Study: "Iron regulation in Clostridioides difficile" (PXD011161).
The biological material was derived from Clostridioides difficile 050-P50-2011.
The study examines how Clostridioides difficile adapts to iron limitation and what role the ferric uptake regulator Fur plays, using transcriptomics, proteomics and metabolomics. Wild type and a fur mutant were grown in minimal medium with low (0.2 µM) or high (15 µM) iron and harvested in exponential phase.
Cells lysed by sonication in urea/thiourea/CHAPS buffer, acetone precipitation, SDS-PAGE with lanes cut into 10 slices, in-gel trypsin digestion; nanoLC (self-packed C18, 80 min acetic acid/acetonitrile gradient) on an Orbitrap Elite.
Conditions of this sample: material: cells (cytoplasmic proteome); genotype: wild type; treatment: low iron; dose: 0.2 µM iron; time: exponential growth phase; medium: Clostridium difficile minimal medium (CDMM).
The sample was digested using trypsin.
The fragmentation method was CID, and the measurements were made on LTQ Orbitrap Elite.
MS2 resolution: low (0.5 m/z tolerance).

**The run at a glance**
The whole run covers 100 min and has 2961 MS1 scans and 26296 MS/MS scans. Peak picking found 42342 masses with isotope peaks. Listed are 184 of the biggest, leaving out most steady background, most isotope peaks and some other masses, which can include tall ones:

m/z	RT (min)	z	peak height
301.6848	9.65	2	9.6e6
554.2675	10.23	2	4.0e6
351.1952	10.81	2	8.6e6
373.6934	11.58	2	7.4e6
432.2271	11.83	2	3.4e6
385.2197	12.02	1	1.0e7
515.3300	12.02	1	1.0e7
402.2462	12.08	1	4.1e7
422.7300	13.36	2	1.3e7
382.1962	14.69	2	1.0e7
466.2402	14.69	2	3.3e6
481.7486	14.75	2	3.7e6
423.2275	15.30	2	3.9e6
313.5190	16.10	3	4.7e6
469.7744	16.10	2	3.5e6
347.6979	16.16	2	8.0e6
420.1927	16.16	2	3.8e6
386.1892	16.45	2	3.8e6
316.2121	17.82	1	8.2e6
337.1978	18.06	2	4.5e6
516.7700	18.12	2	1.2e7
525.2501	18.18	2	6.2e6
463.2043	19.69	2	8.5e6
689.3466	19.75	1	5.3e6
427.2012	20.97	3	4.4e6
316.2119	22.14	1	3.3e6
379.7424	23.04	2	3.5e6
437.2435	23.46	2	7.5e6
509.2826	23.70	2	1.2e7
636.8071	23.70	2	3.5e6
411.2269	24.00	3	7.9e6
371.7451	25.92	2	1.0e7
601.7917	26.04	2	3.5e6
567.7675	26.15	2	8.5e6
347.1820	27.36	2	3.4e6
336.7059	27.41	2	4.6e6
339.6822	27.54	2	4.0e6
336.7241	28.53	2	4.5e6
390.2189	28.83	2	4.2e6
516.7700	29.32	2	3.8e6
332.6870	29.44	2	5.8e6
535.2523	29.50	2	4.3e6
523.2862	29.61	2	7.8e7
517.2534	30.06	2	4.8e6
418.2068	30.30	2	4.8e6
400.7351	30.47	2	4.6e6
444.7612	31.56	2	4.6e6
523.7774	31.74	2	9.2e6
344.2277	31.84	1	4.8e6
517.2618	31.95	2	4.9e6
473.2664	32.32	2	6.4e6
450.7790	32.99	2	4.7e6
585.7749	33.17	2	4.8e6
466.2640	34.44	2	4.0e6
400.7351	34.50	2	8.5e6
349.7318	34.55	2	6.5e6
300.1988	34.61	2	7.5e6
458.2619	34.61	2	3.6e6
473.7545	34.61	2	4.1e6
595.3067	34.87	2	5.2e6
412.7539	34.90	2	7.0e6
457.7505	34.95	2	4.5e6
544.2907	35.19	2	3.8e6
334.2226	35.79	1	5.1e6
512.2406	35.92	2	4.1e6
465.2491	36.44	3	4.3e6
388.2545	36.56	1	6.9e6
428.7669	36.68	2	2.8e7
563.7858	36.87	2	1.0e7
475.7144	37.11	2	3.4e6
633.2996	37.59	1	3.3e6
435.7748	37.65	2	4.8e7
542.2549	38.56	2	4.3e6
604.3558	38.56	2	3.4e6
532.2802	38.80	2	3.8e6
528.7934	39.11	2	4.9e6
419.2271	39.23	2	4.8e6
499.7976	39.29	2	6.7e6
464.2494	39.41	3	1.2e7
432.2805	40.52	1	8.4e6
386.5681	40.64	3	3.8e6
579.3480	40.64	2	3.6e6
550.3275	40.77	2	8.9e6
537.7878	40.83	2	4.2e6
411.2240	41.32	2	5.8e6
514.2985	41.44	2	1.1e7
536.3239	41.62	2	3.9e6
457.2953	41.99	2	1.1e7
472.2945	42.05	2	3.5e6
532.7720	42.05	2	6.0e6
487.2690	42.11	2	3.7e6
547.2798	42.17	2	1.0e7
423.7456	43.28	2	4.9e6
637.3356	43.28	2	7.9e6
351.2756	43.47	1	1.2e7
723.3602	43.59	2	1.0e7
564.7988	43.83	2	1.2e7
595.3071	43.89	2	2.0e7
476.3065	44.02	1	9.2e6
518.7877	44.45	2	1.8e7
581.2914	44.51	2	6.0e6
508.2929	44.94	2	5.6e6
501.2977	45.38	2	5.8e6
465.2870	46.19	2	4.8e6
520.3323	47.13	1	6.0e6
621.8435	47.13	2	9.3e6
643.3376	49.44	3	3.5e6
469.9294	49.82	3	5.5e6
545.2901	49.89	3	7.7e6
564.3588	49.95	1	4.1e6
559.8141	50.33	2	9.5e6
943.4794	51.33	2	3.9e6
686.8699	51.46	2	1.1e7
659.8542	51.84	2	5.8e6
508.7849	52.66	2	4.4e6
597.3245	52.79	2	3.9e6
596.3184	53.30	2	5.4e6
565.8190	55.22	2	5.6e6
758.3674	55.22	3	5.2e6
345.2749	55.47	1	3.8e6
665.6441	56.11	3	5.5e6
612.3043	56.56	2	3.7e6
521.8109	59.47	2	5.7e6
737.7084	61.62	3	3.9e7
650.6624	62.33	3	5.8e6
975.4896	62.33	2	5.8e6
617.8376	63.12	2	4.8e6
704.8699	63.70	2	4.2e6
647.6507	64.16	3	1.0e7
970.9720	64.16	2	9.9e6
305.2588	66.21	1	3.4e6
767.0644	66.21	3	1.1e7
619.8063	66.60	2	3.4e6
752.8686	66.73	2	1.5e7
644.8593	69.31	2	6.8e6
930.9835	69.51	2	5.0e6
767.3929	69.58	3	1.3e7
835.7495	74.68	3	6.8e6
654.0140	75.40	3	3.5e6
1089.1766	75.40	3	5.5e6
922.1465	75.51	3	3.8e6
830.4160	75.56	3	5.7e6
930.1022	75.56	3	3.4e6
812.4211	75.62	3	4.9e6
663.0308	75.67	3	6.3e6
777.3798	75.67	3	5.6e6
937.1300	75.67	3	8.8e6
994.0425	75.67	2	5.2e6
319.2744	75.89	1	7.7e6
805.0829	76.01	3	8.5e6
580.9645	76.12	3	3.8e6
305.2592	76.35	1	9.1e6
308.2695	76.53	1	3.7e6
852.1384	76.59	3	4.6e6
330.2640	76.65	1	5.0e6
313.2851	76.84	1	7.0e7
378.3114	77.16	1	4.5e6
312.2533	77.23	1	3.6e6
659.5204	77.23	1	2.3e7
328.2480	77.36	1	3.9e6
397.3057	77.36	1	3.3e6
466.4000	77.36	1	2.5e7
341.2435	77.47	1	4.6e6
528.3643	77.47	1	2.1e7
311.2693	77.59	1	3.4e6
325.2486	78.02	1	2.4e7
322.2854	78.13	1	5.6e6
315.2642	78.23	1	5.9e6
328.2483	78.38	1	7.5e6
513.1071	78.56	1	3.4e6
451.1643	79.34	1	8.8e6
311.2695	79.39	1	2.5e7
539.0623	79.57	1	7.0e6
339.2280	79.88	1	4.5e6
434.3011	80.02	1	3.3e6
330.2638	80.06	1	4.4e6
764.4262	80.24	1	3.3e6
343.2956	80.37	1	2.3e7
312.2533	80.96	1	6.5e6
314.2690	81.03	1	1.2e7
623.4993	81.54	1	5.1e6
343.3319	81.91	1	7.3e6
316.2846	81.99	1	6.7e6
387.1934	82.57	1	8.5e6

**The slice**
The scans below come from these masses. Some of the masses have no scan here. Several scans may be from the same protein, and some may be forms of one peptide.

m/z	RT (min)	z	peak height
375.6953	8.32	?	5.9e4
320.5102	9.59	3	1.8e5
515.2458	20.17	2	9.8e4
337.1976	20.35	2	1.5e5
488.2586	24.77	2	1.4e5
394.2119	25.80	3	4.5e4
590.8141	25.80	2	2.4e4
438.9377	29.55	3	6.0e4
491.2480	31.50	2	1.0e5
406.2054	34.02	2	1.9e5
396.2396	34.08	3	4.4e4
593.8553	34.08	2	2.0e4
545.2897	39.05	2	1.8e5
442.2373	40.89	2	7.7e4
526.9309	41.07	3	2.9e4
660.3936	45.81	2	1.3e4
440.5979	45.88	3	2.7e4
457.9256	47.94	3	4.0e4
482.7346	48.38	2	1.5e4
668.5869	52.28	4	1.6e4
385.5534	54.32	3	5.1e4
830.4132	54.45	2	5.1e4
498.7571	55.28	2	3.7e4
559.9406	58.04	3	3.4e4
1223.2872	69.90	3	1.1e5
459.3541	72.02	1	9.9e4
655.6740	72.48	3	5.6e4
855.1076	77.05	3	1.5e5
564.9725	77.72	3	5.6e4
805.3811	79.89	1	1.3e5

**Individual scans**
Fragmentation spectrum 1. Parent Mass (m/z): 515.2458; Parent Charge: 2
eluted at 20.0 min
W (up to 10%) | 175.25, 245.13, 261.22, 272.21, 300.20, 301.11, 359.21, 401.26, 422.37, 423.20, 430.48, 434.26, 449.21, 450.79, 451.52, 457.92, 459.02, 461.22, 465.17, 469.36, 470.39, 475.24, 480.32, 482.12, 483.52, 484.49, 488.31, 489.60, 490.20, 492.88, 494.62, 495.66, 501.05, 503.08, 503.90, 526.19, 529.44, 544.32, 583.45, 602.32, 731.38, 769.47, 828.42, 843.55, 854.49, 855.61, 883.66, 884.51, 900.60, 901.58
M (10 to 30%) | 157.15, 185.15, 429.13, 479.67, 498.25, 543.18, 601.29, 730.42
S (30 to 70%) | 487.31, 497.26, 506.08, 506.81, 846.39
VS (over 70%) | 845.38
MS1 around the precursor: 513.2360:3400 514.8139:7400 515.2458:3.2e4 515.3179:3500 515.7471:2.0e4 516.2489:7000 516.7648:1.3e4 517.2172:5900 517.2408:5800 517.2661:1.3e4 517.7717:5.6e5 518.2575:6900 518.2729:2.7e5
Identified fragments: [(261.22, "y2"), (487.31, "y4"), (601.29, "y5"), (730.42, "y6"), (845.38, "y7"), (423.20, "y7++"), (479.67, "y8++"), (185.15, "b2"), (300.20, "b3"), (429.13, "b4"), (543.18, "b5"), (769.47, "b7"), (828.42, "y7-NH3"), (526.19, "b5-NH3"), (157.15, "a2"), (272.21, "a3"), (401.26, "a4"), (506.08, "precursor-H2O++"), (488.31, "y4 iso1"), (544.32, "b5 iso1"), (602.32, "y5 iso1"), (731.38, "y6 iso1"), (846.39, "y7 iso1")]
Proposed peptides:
#1 ALDENPENK - firm, 99%
Source protein: ATP-dependent helicase/nuclease subunit A (addA, Q18AN9)

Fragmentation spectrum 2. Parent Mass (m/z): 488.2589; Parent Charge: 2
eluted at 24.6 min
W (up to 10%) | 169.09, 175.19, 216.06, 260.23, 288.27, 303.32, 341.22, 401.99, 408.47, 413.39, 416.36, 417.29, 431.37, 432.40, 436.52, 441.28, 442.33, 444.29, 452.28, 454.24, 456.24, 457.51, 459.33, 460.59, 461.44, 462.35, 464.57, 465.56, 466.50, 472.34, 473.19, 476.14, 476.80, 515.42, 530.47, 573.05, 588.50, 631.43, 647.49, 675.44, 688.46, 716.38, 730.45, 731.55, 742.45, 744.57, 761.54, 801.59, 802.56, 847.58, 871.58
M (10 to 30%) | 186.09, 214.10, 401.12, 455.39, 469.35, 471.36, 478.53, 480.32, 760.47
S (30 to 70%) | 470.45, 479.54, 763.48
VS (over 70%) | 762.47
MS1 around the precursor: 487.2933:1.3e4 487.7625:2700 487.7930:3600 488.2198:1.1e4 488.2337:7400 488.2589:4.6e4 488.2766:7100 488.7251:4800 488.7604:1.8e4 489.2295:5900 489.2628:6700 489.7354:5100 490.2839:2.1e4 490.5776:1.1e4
Identified fragments: [(260.23, "y2"), (588.50, "y5"), (675.44, "y6"), (762.47, "y7"), (214.10, "b2"), (716.38, "b7"), (469.35, "b5-H2O"), (186.09, "a2"), (479.54, "precursor-H2O++"), (763.48, "y7 iso1")]
Proposed peptides:
#1 NVSSVNDIK - good, 95%
Source protein: ATP-dependent helicase/nuclease subunit A (addA, Q18AN9)

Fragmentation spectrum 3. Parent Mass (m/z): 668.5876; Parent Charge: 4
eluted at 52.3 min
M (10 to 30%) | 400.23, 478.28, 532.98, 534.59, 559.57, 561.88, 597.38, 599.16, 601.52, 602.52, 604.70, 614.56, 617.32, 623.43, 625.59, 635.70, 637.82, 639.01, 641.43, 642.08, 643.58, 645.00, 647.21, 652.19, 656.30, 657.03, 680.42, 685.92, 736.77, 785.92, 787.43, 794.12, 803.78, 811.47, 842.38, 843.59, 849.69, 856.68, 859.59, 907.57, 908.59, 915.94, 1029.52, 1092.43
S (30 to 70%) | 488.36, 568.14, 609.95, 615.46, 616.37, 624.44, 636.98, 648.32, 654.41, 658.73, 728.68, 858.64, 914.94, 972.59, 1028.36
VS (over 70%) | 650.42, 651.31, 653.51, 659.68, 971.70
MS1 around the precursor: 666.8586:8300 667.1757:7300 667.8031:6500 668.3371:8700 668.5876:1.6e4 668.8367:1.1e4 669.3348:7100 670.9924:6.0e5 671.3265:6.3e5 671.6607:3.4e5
Identified fragments: [(488.36, "y4"), (794.12, "y13++"), (858.64, "y14++"), (653.51, "y16+++"), (842.38, "b7"), (478.28, "b8++"), (971.70, "b16++"), (648.32, "b16+++"), (1028.36, "b17++")]
Proposed peptides:
#1 INNKENEIEEEEKLDNIQLEAR as its M+1 isotope - firm, 99%
Source protein: ATP-dependent helicase/nuclease subunit A (addA, Q18AN9)

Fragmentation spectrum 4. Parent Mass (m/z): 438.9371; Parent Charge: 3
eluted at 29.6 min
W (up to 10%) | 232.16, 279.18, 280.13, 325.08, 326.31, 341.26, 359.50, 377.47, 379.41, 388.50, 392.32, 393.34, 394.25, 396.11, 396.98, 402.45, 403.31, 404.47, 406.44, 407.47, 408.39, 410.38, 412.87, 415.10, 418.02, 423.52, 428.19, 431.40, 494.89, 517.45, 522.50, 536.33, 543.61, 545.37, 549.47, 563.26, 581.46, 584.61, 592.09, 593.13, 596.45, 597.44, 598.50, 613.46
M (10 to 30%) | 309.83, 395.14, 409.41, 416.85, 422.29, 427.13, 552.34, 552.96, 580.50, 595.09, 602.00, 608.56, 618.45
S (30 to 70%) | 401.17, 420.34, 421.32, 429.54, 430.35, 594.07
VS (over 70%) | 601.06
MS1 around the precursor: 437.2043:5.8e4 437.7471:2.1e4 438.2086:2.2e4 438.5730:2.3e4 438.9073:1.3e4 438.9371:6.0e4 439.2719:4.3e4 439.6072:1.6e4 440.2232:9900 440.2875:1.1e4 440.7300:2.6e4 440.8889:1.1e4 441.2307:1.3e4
Identified fragments: [(517.45, "y4"), (618.45, "y5"), (545.37, "y10++"), (594.07, "y11++"), (598.50, "b6")]
Proposed peptides:
#1 KPATISVTEIKK - firm, 98%
Source protein: ATP-dependent helicase/nuclease subunit A (addA, Q18AN9)

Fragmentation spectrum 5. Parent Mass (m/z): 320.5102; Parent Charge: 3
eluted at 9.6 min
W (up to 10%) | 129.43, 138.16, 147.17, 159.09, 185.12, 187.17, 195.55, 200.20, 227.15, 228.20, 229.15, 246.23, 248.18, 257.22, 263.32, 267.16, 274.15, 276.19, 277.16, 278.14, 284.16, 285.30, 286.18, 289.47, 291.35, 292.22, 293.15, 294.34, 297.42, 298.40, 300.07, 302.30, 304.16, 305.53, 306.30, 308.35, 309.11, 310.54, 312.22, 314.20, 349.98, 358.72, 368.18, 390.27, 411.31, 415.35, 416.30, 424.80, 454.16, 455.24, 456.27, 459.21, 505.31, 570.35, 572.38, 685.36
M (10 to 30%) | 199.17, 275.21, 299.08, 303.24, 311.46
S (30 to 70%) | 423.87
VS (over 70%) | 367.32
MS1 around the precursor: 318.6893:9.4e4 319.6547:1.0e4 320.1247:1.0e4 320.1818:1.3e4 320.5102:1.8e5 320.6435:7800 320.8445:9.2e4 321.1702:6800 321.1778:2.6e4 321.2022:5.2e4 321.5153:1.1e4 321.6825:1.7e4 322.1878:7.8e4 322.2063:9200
Identified fragments: [(275.21, "y2"), (138.16, "y2++"), (367.32, "y6++"), (423.87, "y7++"), (227.15, "b2"), (570.35, "b5"), (685.36, "b6"), (199.17, "a2")]
Proposed peptides:
#1 LINNDDKK - firm, 99%
Source protein: ATP-dependent helicase/nuclease subunit A (addA, Q18AN9)

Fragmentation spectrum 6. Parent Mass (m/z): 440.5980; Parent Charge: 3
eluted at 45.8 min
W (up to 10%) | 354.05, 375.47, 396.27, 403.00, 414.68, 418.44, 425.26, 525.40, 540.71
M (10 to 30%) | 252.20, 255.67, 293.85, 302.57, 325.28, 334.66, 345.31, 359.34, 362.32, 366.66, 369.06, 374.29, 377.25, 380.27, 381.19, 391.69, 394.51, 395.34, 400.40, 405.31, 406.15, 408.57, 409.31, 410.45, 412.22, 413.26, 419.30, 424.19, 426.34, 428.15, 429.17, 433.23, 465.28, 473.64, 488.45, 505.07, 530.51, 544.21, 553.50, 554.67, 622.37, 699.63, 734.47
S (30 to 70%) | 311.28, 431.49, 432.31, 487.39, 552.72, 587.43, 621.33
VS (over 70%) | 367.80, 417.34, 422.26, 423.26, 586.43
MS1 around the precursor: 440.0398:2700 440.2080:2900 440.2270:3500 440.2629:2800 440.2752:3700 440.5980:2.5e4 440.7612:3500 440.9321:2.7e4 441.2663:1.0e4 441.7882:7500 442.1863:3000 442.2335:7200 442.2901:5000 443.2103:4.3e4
Identified fragments: [(374.29, "y3"), (487.39, "y4"), (586.43, "y5"), (293.85, "y5++"), (621.33, "b5"), (311.28, "b5++"), (734.47, "b6"), (367.80, "b6++"), (417.34, "b7++"), (530.51, "b9++"), (488.45, "y4 iso1"), (622.37, "b5 iso1")]
Proposed peptides:
#1 HLQNQLVLLNK - firm, 99%
Source protein: ATP-dependent helicase/nuclease subunit A (addA, Q18AN9)

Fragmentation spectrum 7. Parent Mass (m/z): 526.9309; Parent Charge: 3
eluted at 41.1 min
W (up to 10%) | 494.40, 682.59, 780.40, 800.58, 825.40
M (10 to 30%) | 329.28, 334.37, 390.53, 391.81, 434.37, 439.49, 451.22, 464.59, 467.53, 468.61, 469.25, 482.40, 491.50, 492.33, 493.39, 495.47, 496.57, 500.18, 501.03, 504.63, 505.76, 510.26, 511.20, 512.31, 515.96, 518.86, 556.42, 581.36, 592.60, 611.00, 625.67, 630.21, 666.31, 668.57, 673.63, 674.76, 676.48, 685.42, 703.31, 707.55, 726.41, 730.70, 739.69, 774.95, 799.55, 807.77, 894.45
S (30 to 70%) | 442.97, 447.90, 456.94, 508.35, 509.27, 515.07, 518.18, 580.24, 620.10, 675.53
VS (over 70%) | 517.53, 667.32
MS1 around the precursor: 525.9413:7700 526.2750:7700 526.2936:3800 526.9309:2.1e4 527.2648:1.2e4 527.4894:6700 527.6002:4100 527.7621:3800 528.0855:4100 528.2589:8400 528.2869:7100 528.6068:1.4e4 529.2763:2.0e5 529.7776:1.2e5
Identified fragments: [(451.22, "y3"), (580.24, "y4"), (667.32, "y5"), (780.40, "y6"), (894.45, "y7"), (447.90, "y7++"), (512.31, "y8++"), (682.59, "y11++"), (329.28, "b3"), (685.42, "b6"), (799.55, "b7"), (456.94, "b8++"), (334.37, "b6-H2O++ or y5++"), (581.36, "y4 iso1"), (800.58, "b7 iso1")]
Proposed peptides:
#1 SKINIENLSEEM(ox)R - firm, 99%
Source protein: ATP-dependent helicase/nuclease subunit A (addA, Q18AN9)

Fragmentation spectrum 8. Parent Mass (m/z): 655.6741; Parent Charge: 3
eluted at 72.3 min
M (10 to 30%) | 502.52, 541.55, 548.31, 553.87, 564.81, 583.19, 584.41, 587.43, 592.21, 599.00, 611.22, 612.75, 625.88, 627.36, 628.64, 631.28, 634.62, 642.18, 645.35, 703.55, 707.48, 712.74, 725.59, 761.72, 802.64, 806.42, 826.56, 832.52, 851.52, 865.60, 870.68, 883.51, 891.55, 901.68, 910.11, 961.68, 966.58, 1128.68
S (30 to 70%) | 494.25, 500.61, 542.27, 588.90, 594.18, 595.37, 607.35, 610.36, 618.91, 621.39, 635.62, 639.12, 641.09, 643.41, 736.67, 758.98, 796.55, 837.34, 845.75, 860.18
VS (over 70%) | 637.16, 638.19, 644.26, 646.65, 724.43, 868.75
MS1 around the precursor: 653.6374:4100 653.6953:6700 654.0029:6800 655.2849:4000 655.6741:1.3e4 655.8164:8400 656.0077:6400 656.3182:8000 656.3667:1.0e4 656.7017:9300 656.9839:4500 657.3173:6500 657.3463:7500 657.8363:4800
Identified fragments: [(494.25, "y4"), (595.37, "y5"), (724.43, "y6"), (837.34, "y7"), (966.58, "y8"), (548.31, "y9++"), (712.74, "y12++"), (541.55, "b5"), (870.68, "b8"), (500.61, "b9++"), (1128.68, "b10"), (564.81, "b10++"), (621.39, "b11++"), (736.67, "b13++"), (845.75, "b15++"), (910.11, "b16++"), (725.59, "y6 iso1")]
Proposed peptides:
#1 ALKEVESIEELETFAEK - firm, 99%
Source protein: ATP-dependent helicase/nuclease subunit A (addA, Q18AN9)

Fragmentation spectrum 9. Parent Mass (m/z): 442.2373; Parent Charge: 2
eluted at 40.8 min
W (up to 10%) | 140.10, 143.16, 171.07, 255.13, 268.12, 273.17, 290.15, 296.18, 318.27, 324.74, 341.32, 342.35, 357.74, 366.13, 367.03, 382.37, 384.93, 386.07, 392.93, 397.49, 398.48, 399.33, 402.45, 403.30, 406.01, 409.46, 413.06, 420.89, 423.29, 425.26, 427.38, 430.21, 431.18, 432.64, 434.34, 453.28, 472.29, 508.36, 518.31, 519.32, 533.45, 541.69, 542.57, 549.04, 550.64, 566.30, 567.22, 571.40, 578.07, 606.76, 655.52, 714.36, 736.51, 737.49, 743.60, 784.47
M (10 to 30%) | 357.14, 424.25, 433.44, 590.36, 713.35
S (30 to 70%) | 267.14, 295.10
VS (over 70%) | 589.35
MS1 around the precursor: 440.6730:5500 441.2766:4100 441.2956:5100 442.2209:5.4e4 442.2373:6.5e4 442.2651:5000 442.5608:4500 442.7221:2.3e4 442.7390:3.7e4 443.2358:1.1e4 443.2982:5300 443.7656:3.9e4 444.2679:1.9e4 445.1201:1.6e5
Identified fragments: [(431.18, "y4"), (518.31, "y5"), (589.35, "y6"), (736.51, "y7"), (295.10, "b2"), (366.13, "b3"), (453.28, "b4"), (267.14, "a2"), (433.44, "precursor-H2O++"), (367.03, "b3 iso1"), (519.32, "y5 iso1"), (590.36, "y6 iso1")]
Proposed peptides:
#1 FFASNIGK - firm, 99%
Source protein: ATP-dependent helicase/nuclease subunit A (addA, Q18AN9)

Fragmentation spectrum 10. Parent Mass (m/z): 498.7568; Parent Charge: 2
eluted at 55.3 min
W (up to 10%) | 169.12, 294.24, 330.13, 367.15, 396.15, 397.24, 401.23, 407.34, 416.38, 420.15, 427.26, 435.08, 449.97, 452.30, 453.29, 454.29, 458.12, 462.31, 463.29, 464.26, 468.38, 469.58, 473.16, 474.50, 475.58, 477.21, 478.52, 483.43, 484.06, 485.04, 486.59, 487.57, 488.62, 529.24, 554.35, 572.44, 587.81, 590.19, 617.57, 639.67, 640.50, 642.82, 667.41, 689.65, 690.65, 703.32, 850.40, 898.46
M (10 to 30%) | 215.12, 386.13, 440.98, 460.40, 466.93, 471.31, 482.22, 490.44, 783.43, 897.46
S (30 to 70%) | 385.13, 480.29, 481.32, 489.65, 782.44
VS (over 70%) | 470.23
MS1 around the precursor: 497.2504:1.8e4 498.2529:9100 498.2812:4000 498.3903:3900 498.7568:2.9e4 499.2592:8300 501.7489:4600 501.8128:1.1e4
Identified fragments: [(294.24, "y2"), (407.34, "y3"), (554.35, "y4"), (667.41, "y5"), (782.44, "y6"), (897.46, "y7"), (215.12, "b2"), (330.13, "b3"), (590.19, "b5"), (703.32, "b6"), (850.40, "b7"), (489.65, "precursor-H2O++"), (783.43, "y6 iso1"), (898.46, "y7 iso1")]
Proposed peptides:
#1 VDDLM(ox)IFK - tentative, 55%
#2 VDDIIM(ox)FK - tentative, 40%
Source protein: Riboflavin biosynthesis protein RibBA (ribBA, Q186Q4), if the peptide is right

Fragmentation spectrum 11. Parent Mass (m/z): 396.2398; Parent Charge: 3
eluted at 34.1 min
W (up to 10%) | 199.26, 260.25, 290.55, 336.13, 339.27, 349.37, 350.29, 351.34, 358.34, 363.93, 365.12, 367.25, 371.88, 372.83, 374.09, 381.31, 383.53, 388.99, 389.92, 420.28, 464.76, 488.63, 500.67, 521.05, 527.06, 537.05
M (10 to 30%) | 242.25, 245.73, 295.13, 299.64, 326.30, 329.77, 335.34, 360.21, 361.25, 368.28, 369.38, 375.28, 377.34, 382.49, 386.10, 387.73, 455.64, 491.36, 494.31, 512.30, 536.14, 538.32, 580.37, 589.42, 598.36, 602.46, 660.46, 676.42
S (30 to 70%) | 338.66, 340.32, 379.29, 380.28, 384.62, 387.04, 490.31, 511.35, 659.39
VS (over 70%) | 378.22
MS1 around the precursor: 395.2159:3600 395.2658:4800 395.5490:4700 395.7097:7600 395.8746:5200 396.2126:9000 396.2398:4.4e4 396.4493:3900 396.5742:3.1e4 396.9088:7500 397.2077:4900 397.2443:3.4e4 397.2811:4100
Identified fragments: [(260.25, "y2"), (490.31, "y4"), (589.42, "y5"), (295.13, "y5++"), (676.42, "y6"), (338.66, "y6++"), (511.35, "b5"), (598.36, "b6"), (299.64, "b6++"), (349.37, "b7++"), (242.25, "y2-H2O"), (580.37, "b6-H2O"), (340.32, "b7-H2O++"), (521.05, "b10++ or y10-H2O++"), (491.36, "y4 iso1"), (512.30, "b5 iso1")]
Proposed peptides:
#1 KPATISVTEIK - firm, 99%
Source protein: ATP-dependent helicase/nuclease subunit A (addA, Q18AN9)

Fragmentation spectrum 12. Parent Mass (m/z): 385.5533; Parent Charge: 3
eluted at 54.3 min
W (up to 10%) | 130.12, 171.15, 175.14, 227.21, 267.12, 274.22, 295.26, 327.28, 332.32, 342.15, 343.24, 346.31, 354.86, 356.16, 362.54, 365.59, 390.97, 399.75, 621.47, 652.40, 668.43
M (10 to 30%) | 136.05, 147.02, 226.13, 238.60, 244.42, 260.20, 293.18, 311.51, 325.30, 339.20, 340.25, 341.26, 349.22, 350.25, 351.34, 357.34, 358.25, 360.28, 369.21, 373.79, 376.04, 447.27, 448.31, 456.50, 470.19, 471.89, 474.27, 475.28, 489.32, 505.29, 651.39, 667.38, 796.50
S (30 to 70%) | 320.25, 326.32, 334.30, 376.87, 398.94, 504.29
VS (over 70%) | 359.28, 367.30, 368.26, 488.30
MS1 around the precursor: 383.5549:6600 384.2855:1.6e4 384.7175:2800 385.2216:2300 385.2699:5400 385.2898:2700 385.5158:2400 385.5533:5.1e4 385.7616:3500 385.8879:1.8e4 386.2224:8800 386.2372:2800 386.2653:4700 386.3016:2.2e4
Identified fragments: [(147.02, "y1"), (260.20, "y2"), (359.28, "y3"), (488.30, "y4"), (651.39, "y5"), (326.32, "y5++"), (456.50, "y7++"), (357.34, "b3"), (504.29, "b4"), (667.38, "b5"), (334.30, "b5++"), (796.50, "b6"), (398.94, "b6++"), (448.31, "b7++"), (130.12, "y1-NH3"), (226.13, "b2-H2O"), (339.20, "b3-H2O"), (325.30, "b5-H2O++"), (136.05, "Y immonium"), (360.28, "y3 iso1"), (489.32, "y4 iso1"), (505.29, "b4 iso1"), (652.40, "y5 iso1"), (668.43, "b5 iso1")]
Proposed peptides:
#1 DKIFYEVLK - firm, 99%
Source protein: ATP-dependent helicase/nuclease subunit A (addA, Q18AN9)

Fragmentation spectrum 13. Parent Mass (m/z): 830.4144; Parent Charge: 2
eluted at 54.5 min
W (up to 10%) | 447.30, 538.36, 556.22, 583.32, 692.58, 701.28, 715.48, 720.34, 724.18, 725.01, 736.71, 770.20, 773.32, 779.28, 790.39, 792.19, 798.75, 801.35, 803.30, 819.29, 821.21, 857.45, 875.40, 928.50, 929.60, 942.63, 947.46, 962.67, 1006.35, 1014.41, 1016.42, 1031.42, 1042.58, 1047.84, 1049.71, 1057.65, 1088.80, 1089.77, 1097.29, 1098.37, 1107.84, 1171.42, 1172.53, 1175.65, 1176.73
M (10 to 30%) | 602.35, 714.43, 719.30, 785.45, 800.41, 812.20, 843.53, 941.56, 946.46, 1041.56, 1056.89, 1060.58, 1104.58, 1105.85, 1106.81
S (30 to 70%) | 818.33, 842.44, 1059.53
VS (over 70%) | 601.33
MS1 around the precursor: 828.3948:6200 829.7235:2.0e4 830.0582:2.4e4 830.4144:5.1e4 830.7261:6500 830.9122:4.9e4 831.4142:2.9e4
Identified fragments: [(447.30, "y4"), (601.33, "y6"), (714.43, "y7"), (785.45, "y8"), (842.44, "y9"), (941.56, "y10"), (1104.58, "y11"), (1175.65, "y12"), (556.22, "b5"), (719.30, "b6"), (818.33, "b7"), (875.40, "b8"), (946.46, "b9"), (1059.53, "b10"), (583.32, "y6-H2O"), (701.28, "b6-H2O"), (800.41, "b7-H2O"), (857.45, "b8-H2O"), (928.50, "b9-H2O"), (1041.56, "b10-H2O"), (790.39, "a7"), (602.35, "y6 iso1"), (715.48, "y7 iso1"), (720.34, "b6 iso1"), (801.35, "b7-H2O iso1"), (819.29, "b7 iso1"), (843.53, "y9 iso1"), (929.60, "b9-H2O iso1"), (942.63, "y10 iso1"), (947.46, "b9 iso1"), (1042.58, "b10-H2O iso1"), (1060.58, "b10 iso1")]
Proposed peptides:
#1 TGYYAYVGALPGGSQR - good, 90%
Source protein: ATP-dependent helicase/nuclease subunit A (addA, Q18AN9)

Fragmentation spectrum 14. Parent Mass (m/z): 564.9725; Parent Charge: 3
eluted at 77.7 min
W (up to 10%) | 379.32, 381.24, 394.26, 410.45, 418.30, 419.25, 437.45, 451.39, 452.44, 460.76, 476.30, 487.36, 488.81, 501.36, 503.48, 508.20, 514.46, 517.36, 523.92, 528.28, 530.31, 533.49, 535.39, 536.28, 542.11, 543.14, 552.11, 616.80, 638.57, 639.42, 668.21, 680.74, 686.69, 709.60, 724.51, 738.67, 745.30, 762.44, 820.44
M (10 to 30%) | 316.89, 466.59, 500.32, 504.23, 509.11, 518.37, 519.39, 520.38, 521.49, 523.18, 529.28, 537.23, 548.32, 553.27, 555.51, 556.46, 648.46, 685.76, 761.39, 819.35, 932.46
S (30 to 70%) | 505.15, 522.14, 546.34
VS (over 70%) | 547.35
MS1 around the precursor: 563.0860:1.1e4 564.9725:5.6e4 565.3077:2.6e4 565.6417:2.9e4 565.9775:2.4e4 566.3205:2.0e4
Identified fragments: [(418.30, "y4"), (519.39, "y5"), (648.46, "y6"), (761.39, "y7"), (381.24, "y7++"), (819.35, "b7"), (932.46, "b8"), (745.30, "b13++"), (514.46, "b9-H2O++"), (762.44, "y7 iso1"), (820.44, "b7 iso1")]
Proposed peptides:
#1 QLDLYADIIETLTGK - good, 90%
Source protein: ATP-dependent helicase/nuclease subunit A (addA, Q18AN9)

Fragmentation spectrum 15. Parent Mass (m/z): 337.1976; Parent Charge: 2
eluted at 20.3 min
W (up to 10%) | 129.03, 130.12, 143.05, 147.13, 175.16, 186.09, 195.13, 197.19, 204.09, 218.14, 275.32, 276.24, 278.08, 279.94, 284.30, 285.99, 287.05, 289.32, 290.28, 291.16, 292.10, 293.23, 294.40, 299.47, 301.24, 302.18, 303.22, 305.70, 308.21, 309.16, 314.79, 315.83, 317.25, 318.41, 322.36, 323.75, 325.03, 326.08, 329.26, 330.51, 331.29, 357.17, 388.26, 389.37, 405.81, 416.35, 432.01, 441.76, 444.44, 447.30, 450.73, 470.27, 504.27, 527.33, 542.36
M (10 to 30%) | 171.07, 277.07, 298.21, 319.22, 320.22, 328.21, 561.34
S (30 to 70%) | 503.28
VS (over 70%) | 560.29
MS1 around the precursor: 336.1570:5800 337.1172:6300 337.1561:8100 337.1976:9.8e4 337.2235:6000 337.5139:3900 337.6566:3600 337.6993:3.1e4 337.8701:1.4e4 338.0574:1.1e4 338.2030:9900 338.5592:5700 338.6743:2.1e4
Identified fragments: [(147.13, "y1"), (204.09, "y2"), (317.25, "y3"), (388.26, "y4"), (503.28, "y5"), (560.29, "y6"), (171.07, "b2"), (357.17, "b4"), (470.27, "b5"), (328.21, "precursor-H2O++"), (389.37, "y4 iso1"), (504.27, "y5 iso1"), (561.34, "y6 iso1")]
Proposed peptides:
#1 IGDAIGK - firm, 99%
Source protein: ATP-dependent helicase/nuclease subunit A (addA, Q18AN9)

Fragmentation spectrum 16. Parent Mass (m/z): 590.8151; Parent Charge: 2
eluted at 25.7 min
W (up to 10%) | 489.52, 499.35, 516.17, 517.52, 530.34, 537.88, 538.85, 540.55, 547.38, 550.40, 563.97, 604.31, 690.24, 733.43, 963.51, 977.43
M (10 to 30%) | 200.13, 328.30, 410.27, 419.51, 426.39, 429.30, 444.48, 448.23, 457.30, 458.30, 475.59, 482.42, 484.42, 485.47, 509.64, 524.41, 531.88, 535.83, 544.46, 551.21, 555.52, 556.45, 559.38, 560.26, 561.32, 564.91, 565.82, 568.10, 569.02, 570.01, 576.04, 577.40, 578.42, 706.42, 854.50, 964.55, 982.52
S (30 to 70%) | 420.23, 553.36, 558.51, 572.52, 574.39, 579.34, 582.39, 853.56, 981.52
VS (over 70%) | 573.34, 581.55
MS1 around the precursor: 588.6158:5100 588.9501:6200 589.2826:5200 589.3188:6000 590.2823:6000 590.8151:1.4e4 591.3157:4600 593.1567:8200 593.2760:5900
Identified fragments: [(448.23, "y4"), (577.40, "y5"), (706.42, "y6"), (853.56, "y7"), (981.52, "y8"), (555.52, "y9++"), (200.13, "b2"), (328.30, "b3"), (604.31, "b5"), (733.43, "b6"), (964.55, "y8-NH3"), (457.30, "b4-H2O"), (458.30, "b4-NH3"), (581.55, "precursor-H2O++"), (854.50, "y7 iso1"), (982.52, "y8 iso1")]
Proposed peptides:
#1 AKQFEETSLK - good, 95%
Source protein: ATP-dependent helicase/nuclease subunit A (addA, Q18AN9)

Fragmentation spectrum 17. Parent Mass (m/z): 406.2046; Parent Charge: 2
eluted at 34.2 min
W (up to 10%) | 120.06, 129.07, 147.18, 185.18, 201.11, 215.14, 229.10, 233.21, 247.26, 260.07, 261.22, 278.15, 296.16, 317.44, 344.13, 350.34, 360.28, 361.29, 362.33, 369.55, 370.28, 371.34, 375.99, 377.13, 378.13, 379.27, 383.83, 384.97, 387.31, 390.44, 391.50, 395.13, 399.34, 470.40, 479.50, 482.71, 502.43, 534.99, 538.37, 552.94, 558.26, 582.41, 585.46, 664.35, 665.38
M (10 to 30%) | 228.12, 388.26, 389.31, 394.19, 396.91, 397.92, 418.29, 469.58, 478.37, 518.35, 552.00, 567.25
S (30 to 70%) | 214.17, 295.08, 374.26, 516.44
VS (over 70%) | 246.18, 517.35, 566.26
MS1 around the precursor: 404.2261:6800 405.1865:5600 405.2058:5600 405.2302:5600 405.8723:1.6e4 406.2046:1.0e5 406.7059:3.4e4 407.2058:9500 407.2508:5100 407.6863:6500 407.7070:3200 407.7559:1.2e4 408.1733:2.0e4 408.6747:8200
Identified fragments: [(147.18, "y1"), (246.18, "y2"), (418.29, "y4"), (517.35, "y5"), (664.35, "y6"), (295.08, "b2"), (394.19, "b3"), (566.26, "b5"), (665.38, "b6"), (129.07, "y1-H2O"), (228.12, "y2-H2O"), (395.13, "b3 iso1"), (518.35, "y5 iso1"), (567.25, "b5 iso1")]
Proposed peptides:
#1 FM(ox)VGDVK - firm, 99%
Source protein: ATP-dependent helicase/nuclease subunit A (addA, Q18AN9)

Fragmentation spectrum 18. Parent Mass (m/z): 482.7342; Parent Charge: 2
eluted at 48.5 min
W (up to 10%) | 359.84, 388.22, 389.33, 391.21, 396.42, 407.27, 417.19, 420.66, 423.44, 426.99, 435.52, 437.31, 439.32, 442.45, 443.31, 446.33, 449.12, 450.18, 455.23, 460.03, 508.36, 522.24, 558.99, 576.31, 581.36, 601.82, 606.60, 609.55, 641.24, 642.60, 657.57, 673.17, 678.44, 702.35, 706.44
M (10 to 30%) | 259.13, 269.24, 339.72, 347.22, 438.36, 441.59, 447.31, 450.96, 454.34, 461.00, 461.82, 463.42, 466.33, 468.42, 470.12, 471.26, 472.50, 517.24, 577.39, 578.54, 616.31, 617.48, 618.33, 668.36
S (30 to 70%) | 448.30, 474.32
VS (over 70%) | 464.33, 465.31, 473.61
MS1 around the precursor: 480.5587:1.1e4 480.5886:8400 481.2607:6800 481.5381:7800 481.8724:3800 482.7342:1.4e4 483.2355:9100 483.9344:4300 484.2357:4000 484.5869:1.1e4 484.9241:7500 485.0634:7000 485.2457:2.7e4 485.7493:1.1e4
Relative to scan 16, the neutral mass is about 216.16 Da lighter. The peaks in common include scan 16's y4, y5 and y6. Shifted by that mass: that scan's b5 to 388.22 (b3 here), b6 to 517.24 (b4 here).
Identified fragments: [(347.22, "y3"), (448.30, "y4"), (577.39, "y5"), (706.44, "y6"), (259.13, "b2"), (388.22, "b3"), (517.24, "b4"), (618.33, "b5"), (473.61, "precursor-H2O++"), (449.12, "y4 iso1")]
Proposed peptides:
#1 (pyro)-QFEETSLK - firm, 98%
Source protein: ATP-dependent helicase/nuclease subunit A (addA, Q18AN9)

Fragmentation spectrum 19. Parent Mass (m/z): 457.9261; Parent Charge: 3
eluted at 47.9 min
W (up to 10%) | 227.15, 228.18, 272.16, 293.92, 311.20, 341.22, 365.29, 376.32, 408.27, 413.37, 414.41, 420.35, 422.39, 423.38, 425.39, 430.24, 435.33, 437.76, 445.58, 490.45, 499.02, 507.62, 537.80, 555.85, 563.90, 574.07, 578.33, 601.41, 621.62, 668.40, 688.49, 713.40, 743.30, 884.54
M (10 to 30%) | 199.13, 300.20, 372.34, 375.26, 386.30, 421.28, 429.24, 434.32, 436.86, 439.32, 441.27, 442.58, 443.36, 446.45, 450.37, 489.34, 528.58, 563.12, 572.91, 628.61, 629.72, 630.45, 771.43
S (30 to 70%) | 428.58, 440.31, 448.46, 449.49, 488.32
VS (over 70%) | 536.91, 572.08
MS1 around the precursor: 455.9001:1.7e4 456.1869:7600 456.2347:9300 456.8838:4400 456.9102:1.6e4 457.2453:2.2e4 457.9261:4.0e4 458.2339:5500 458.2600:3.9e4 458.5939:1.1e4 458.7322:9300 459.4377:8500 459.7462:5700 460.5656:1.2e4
Identified fragments: [(375.26, "y3"), (488.32, "y4"), (601.41, "y5"), (536.91, "y9++"), (629.72, "y10++"), (300.20, "b2"), (771.43, "b6"), (884.54, "b7"), (386.30, "b6++ or a3"), (376.32, "y3 iso1"), (489.34, "y4 iso1")]
Proposed peptides:
#1 LWNKNDILVEK - good, 85%
#2 something else - speculative, 15%
Source protein: ATP-dependent helicase/nuclease subunit A (addA, Q18AN9)

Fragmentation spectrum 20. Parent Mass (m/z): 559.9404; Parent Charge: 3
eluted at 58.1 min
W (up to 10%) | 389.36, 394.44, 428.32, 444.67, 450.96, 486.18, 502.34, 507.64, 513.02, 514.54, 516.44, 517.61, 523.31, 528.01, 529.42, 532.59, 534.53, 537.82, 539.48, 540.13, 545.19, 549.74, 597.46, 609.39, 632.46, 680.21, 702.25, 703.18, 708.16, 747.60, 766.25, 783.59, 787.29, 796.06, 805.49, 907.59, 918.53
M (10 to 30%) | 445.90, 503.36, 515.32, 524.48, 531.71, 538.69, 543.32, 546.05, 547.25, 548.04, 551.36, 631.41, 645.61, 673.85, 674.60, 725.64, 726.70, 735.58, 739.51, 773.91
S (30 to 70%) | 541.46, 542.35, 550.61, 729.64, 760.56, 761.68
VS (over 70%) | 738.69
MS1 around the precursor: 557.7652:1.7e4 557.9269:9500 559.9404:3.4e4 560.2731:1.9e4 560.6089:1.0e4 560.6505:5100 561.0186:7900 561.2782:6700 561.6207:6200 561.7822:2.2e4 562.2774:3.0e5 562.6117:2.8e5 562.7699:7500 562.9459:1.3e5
Identified fragments: [(389.36, "y3"), (502.34, "y4"), (631.41, "y5"), (760.56, "y6"), (545.19, "y9++"), (609.39, "y10++"), (673.85, "y11++"), (738.69, "y12++"), (796.06, "y13++"), (805.49, "b7"), (918.53, "b8"), (524.48, "b9++"), (645.61, "b11++"), (632.46, "y5 iso1"), (761.68, "y6 iso1")]
Proposed peptides:
#1 SDEEKESIEEILEK - firm, 99%
Source protein: ATP-dependent helicase/nuclease subunit A (addA, Q18AN9)

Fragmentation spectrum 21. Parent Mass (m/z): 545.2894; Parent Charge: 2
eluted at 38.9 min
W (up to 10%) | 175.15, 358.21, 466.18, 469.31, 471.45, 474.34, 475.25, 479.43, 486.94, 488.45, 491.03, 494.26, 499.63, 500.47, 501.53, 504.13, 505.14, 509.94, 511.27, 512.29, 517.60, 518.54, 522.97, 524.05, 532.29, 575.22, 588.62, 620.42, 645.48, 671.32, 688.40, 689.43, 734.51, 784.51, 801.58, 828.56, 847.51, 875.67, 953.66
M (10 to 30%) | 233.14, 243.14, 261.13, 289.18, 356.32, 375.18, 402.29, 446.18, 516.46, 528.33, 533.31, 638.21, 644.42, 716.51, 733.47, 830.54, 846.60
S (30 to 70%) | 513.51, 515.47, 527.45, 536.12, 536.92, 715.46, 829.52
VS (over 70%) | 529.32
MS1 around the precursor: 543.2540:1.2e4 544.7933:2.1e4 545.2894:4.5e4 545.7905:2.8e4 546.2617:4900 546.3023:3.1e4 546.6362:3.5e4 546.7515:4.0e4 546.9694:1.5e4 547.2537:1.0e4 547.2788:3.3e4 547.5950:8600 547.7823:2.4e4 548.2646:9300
Identified fragments: [(175.15, "y1"), (289.18, "y2"), (402.29, "y3"), (515.47, "y4"), (644.42, "y5"), (715.46, "y6"), (829.52, "y7"), (261.13, "b2"), (375.18, "b3"), (446.18, "b4"), (575.22, "b5"), (688.40, "b6"), (801.58, "b7"), (243.14, "b2-H2O"), (358.21, "b3-NH3"), (671.32, "b6-NH3"), (784.51, "b7-NH3"), (233.14, "a2"), (536.12, "precursor-H2O++"), (516.46, "y4 iso1"), (645.48, "y5 iso1"), (716.51, "y6 iso1"), (830.54, "y7 iso1")]
Proposed peptides:
#1 M(ox)LNAEIINR - tentative, 50%
#2 M(ox)LNAELINR - tentative, 50%
Source protein: ATP-dependent helicase/nuclease subunit A (addA, Q18AN9)

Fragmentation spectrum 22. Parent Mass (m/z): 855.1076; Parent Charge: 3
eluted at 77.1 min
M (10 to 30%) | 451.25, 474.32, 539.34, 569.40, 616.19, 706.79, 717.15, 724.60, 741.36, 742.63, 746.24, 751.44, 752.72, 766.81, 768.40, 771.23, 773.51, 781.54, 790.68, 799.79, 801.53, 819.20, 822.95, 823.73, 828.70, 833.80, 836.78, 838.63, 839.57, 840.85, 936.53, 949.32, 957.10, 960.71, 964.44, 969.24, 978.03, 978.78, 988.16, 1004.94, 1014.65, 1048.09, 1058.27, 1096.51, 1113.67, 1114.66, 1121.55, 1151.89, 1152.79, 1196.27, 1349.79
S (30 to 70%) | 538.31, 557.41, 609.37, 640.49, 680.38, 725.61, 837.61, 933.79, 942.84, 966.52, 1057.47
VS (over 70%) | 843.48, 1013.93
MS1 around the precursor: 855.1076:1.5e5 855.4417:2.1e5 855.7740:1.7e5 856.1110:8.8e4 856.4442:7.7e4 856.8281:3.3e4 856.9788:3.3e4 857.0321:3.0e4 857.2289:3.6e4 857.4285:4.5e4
Identified fragments: [(451.25, "y3"), (538.31, "y4"), (609.37, "y5"), (680.38, "y6"), (751.44, "y7"), (966.52, "y9"), (1113.67, "y10"), (557.41, "y10++"), (569.40, "b5"), (1349.79, "b12"), (799.79, "b14++"), (942.84, "b17++"), (978.03, "b18++"), (1013.93, "b19++"), (1057.47, "b20++"), (1096.51, "y10-NH3"), (717.15, "b13-H2O++"), (790.68, "b14-H2O++"), (933.79, "b17-H2O++"), (969.24, "b18-H2O++"), (1048.09, "b20-H2O++"), (539.34, "y4 iso1"), (1114.66, "y10 iso1")]
Proposed peptides:
#1 ENPIDIDKLLVVTFTNAAASEM(ox)R - firm, 99%
Source protein: ATP-dependent helicase/nuclease subunit A (addA, Q18AN9)

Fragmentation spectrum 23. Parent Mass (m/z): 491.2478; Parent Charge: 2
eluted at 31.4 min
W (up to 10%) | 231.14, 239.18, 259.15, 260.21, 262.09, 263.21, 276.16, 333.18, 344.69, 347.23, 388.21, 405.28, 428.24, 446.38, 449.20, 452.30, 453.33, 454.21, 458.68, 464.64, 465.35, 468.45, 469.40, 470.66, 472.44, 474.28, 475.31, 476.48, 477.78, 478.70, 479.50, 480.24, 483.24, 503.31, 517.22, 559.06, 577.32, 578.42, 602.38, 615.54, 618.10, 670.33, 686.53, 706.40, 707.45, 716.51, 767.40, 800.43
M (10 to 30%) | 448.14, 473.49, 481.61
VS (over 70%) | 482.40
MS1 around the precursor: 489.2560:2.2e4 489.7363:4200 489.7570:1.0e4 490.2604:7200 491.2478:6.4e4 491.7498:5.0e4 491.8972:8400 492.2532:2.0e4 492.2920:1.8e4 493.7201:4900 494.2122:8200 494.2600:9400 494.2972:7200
Against scan 18, this peptide measures about 17.03 Da heavier. The peaks in common include scan 18's y3, y4, y5 and y6.
Identified fragments: [(347.23, "y3"), (448.14, "y4"), (577.32, "y5"), (706.40, "y6"), (259.15, "b2-NH3"), (388.21, "b3-NH3"), (517.22, "b4-NH3"), (618.10, "b5-NH3"), (482.40, "precursor-H2O++"), (449.20, "y4 iso1"), (578.42, "y5 iso1"), (707.45, "y6 iso1")]
Proposed peptides:
#1 QFEETSLK - firm, 98%
Source protein: ATP-dependent helicase/nuclease subunit A (addA, Q18AN9)

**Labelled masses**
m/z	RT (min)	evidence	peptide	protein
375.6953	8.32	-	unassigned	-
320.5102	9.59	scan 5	LINNDDKK	addA
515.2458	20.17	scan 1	ALDENPENK	addA
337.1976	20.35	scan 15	IGDAIGK	addA
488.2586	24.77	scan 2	NVSSVNDIK	addA
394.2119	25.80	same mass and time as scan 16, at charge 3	AKQFEETSLK	addA
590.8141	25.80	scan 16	AKQFEETSLK	addA
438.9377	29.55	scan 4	KPATISVTEIKK	addA
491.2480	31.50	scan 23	QFEETSLK	addA
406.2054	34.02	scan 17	FM(ox)VGDVK	addA
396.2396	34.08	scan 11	KPATISVTEIK	addA
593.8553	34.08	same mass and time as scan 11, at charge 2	KPATISVTEIK	addA
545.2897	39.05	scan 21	M(ox)LNAEIINR (I or L uncertain)	addA
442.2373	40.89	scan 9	FFASNIGK	addA
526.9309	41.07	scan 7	SKINIENLSEEM(ox)R	addA
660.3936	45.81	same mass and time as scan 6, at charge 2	HLQNQLVLLNK	addA
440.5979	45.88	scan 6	HLQNQLVLLNK	addA
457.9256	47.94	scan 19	LWNKNDILVEK	addA
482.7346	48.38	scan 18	(pyro)-QFEETSLK	addA
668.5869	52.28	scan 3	INNKENEIEEEEKLDNIQLEAR as its M+1 isotope	addA
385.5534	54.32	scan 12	DKIFYEVLK	addA
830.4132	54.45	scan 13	TGYYAYVGALPGGSQR	addA
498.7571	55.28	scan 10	VDDLM(ox)IFK (uncertain)	ribBA, if the peptide is right
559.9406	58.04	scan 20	SDEEKESIEEILEK	addA
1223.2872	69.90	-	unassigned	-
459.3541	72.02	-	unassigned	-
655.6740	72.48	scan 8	ALKEVESIEELETFAEK	addA
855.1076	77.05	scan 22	ENPIDIDKLLVVTFTNAAASEM(ox)R	addA
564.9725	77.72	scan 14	QLDLYADIIETLTGK	addA
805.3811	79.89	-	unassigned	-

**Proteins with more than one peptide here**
- Scans 1, 2, 3, 4, 5, 6, 7, 8, 9, 11, 12, 13, 14, 15, 16, 17, 18, 19, 20, 21, 22 and 23: 21 peptides of ATP-dependent helicase/nuclease subunit A (addA, Q18AN9). These scans cover residues 47-69, 72-98, 235-251, 434-440, 554-575, 695-703, 762-777, 788-797, 894-906, 995-1005, 1007-1020, 1050-1061, 1116-1124, 1152-1159, 1161-1169, 1188-1195 and 1243-1257 of its 1275 residues.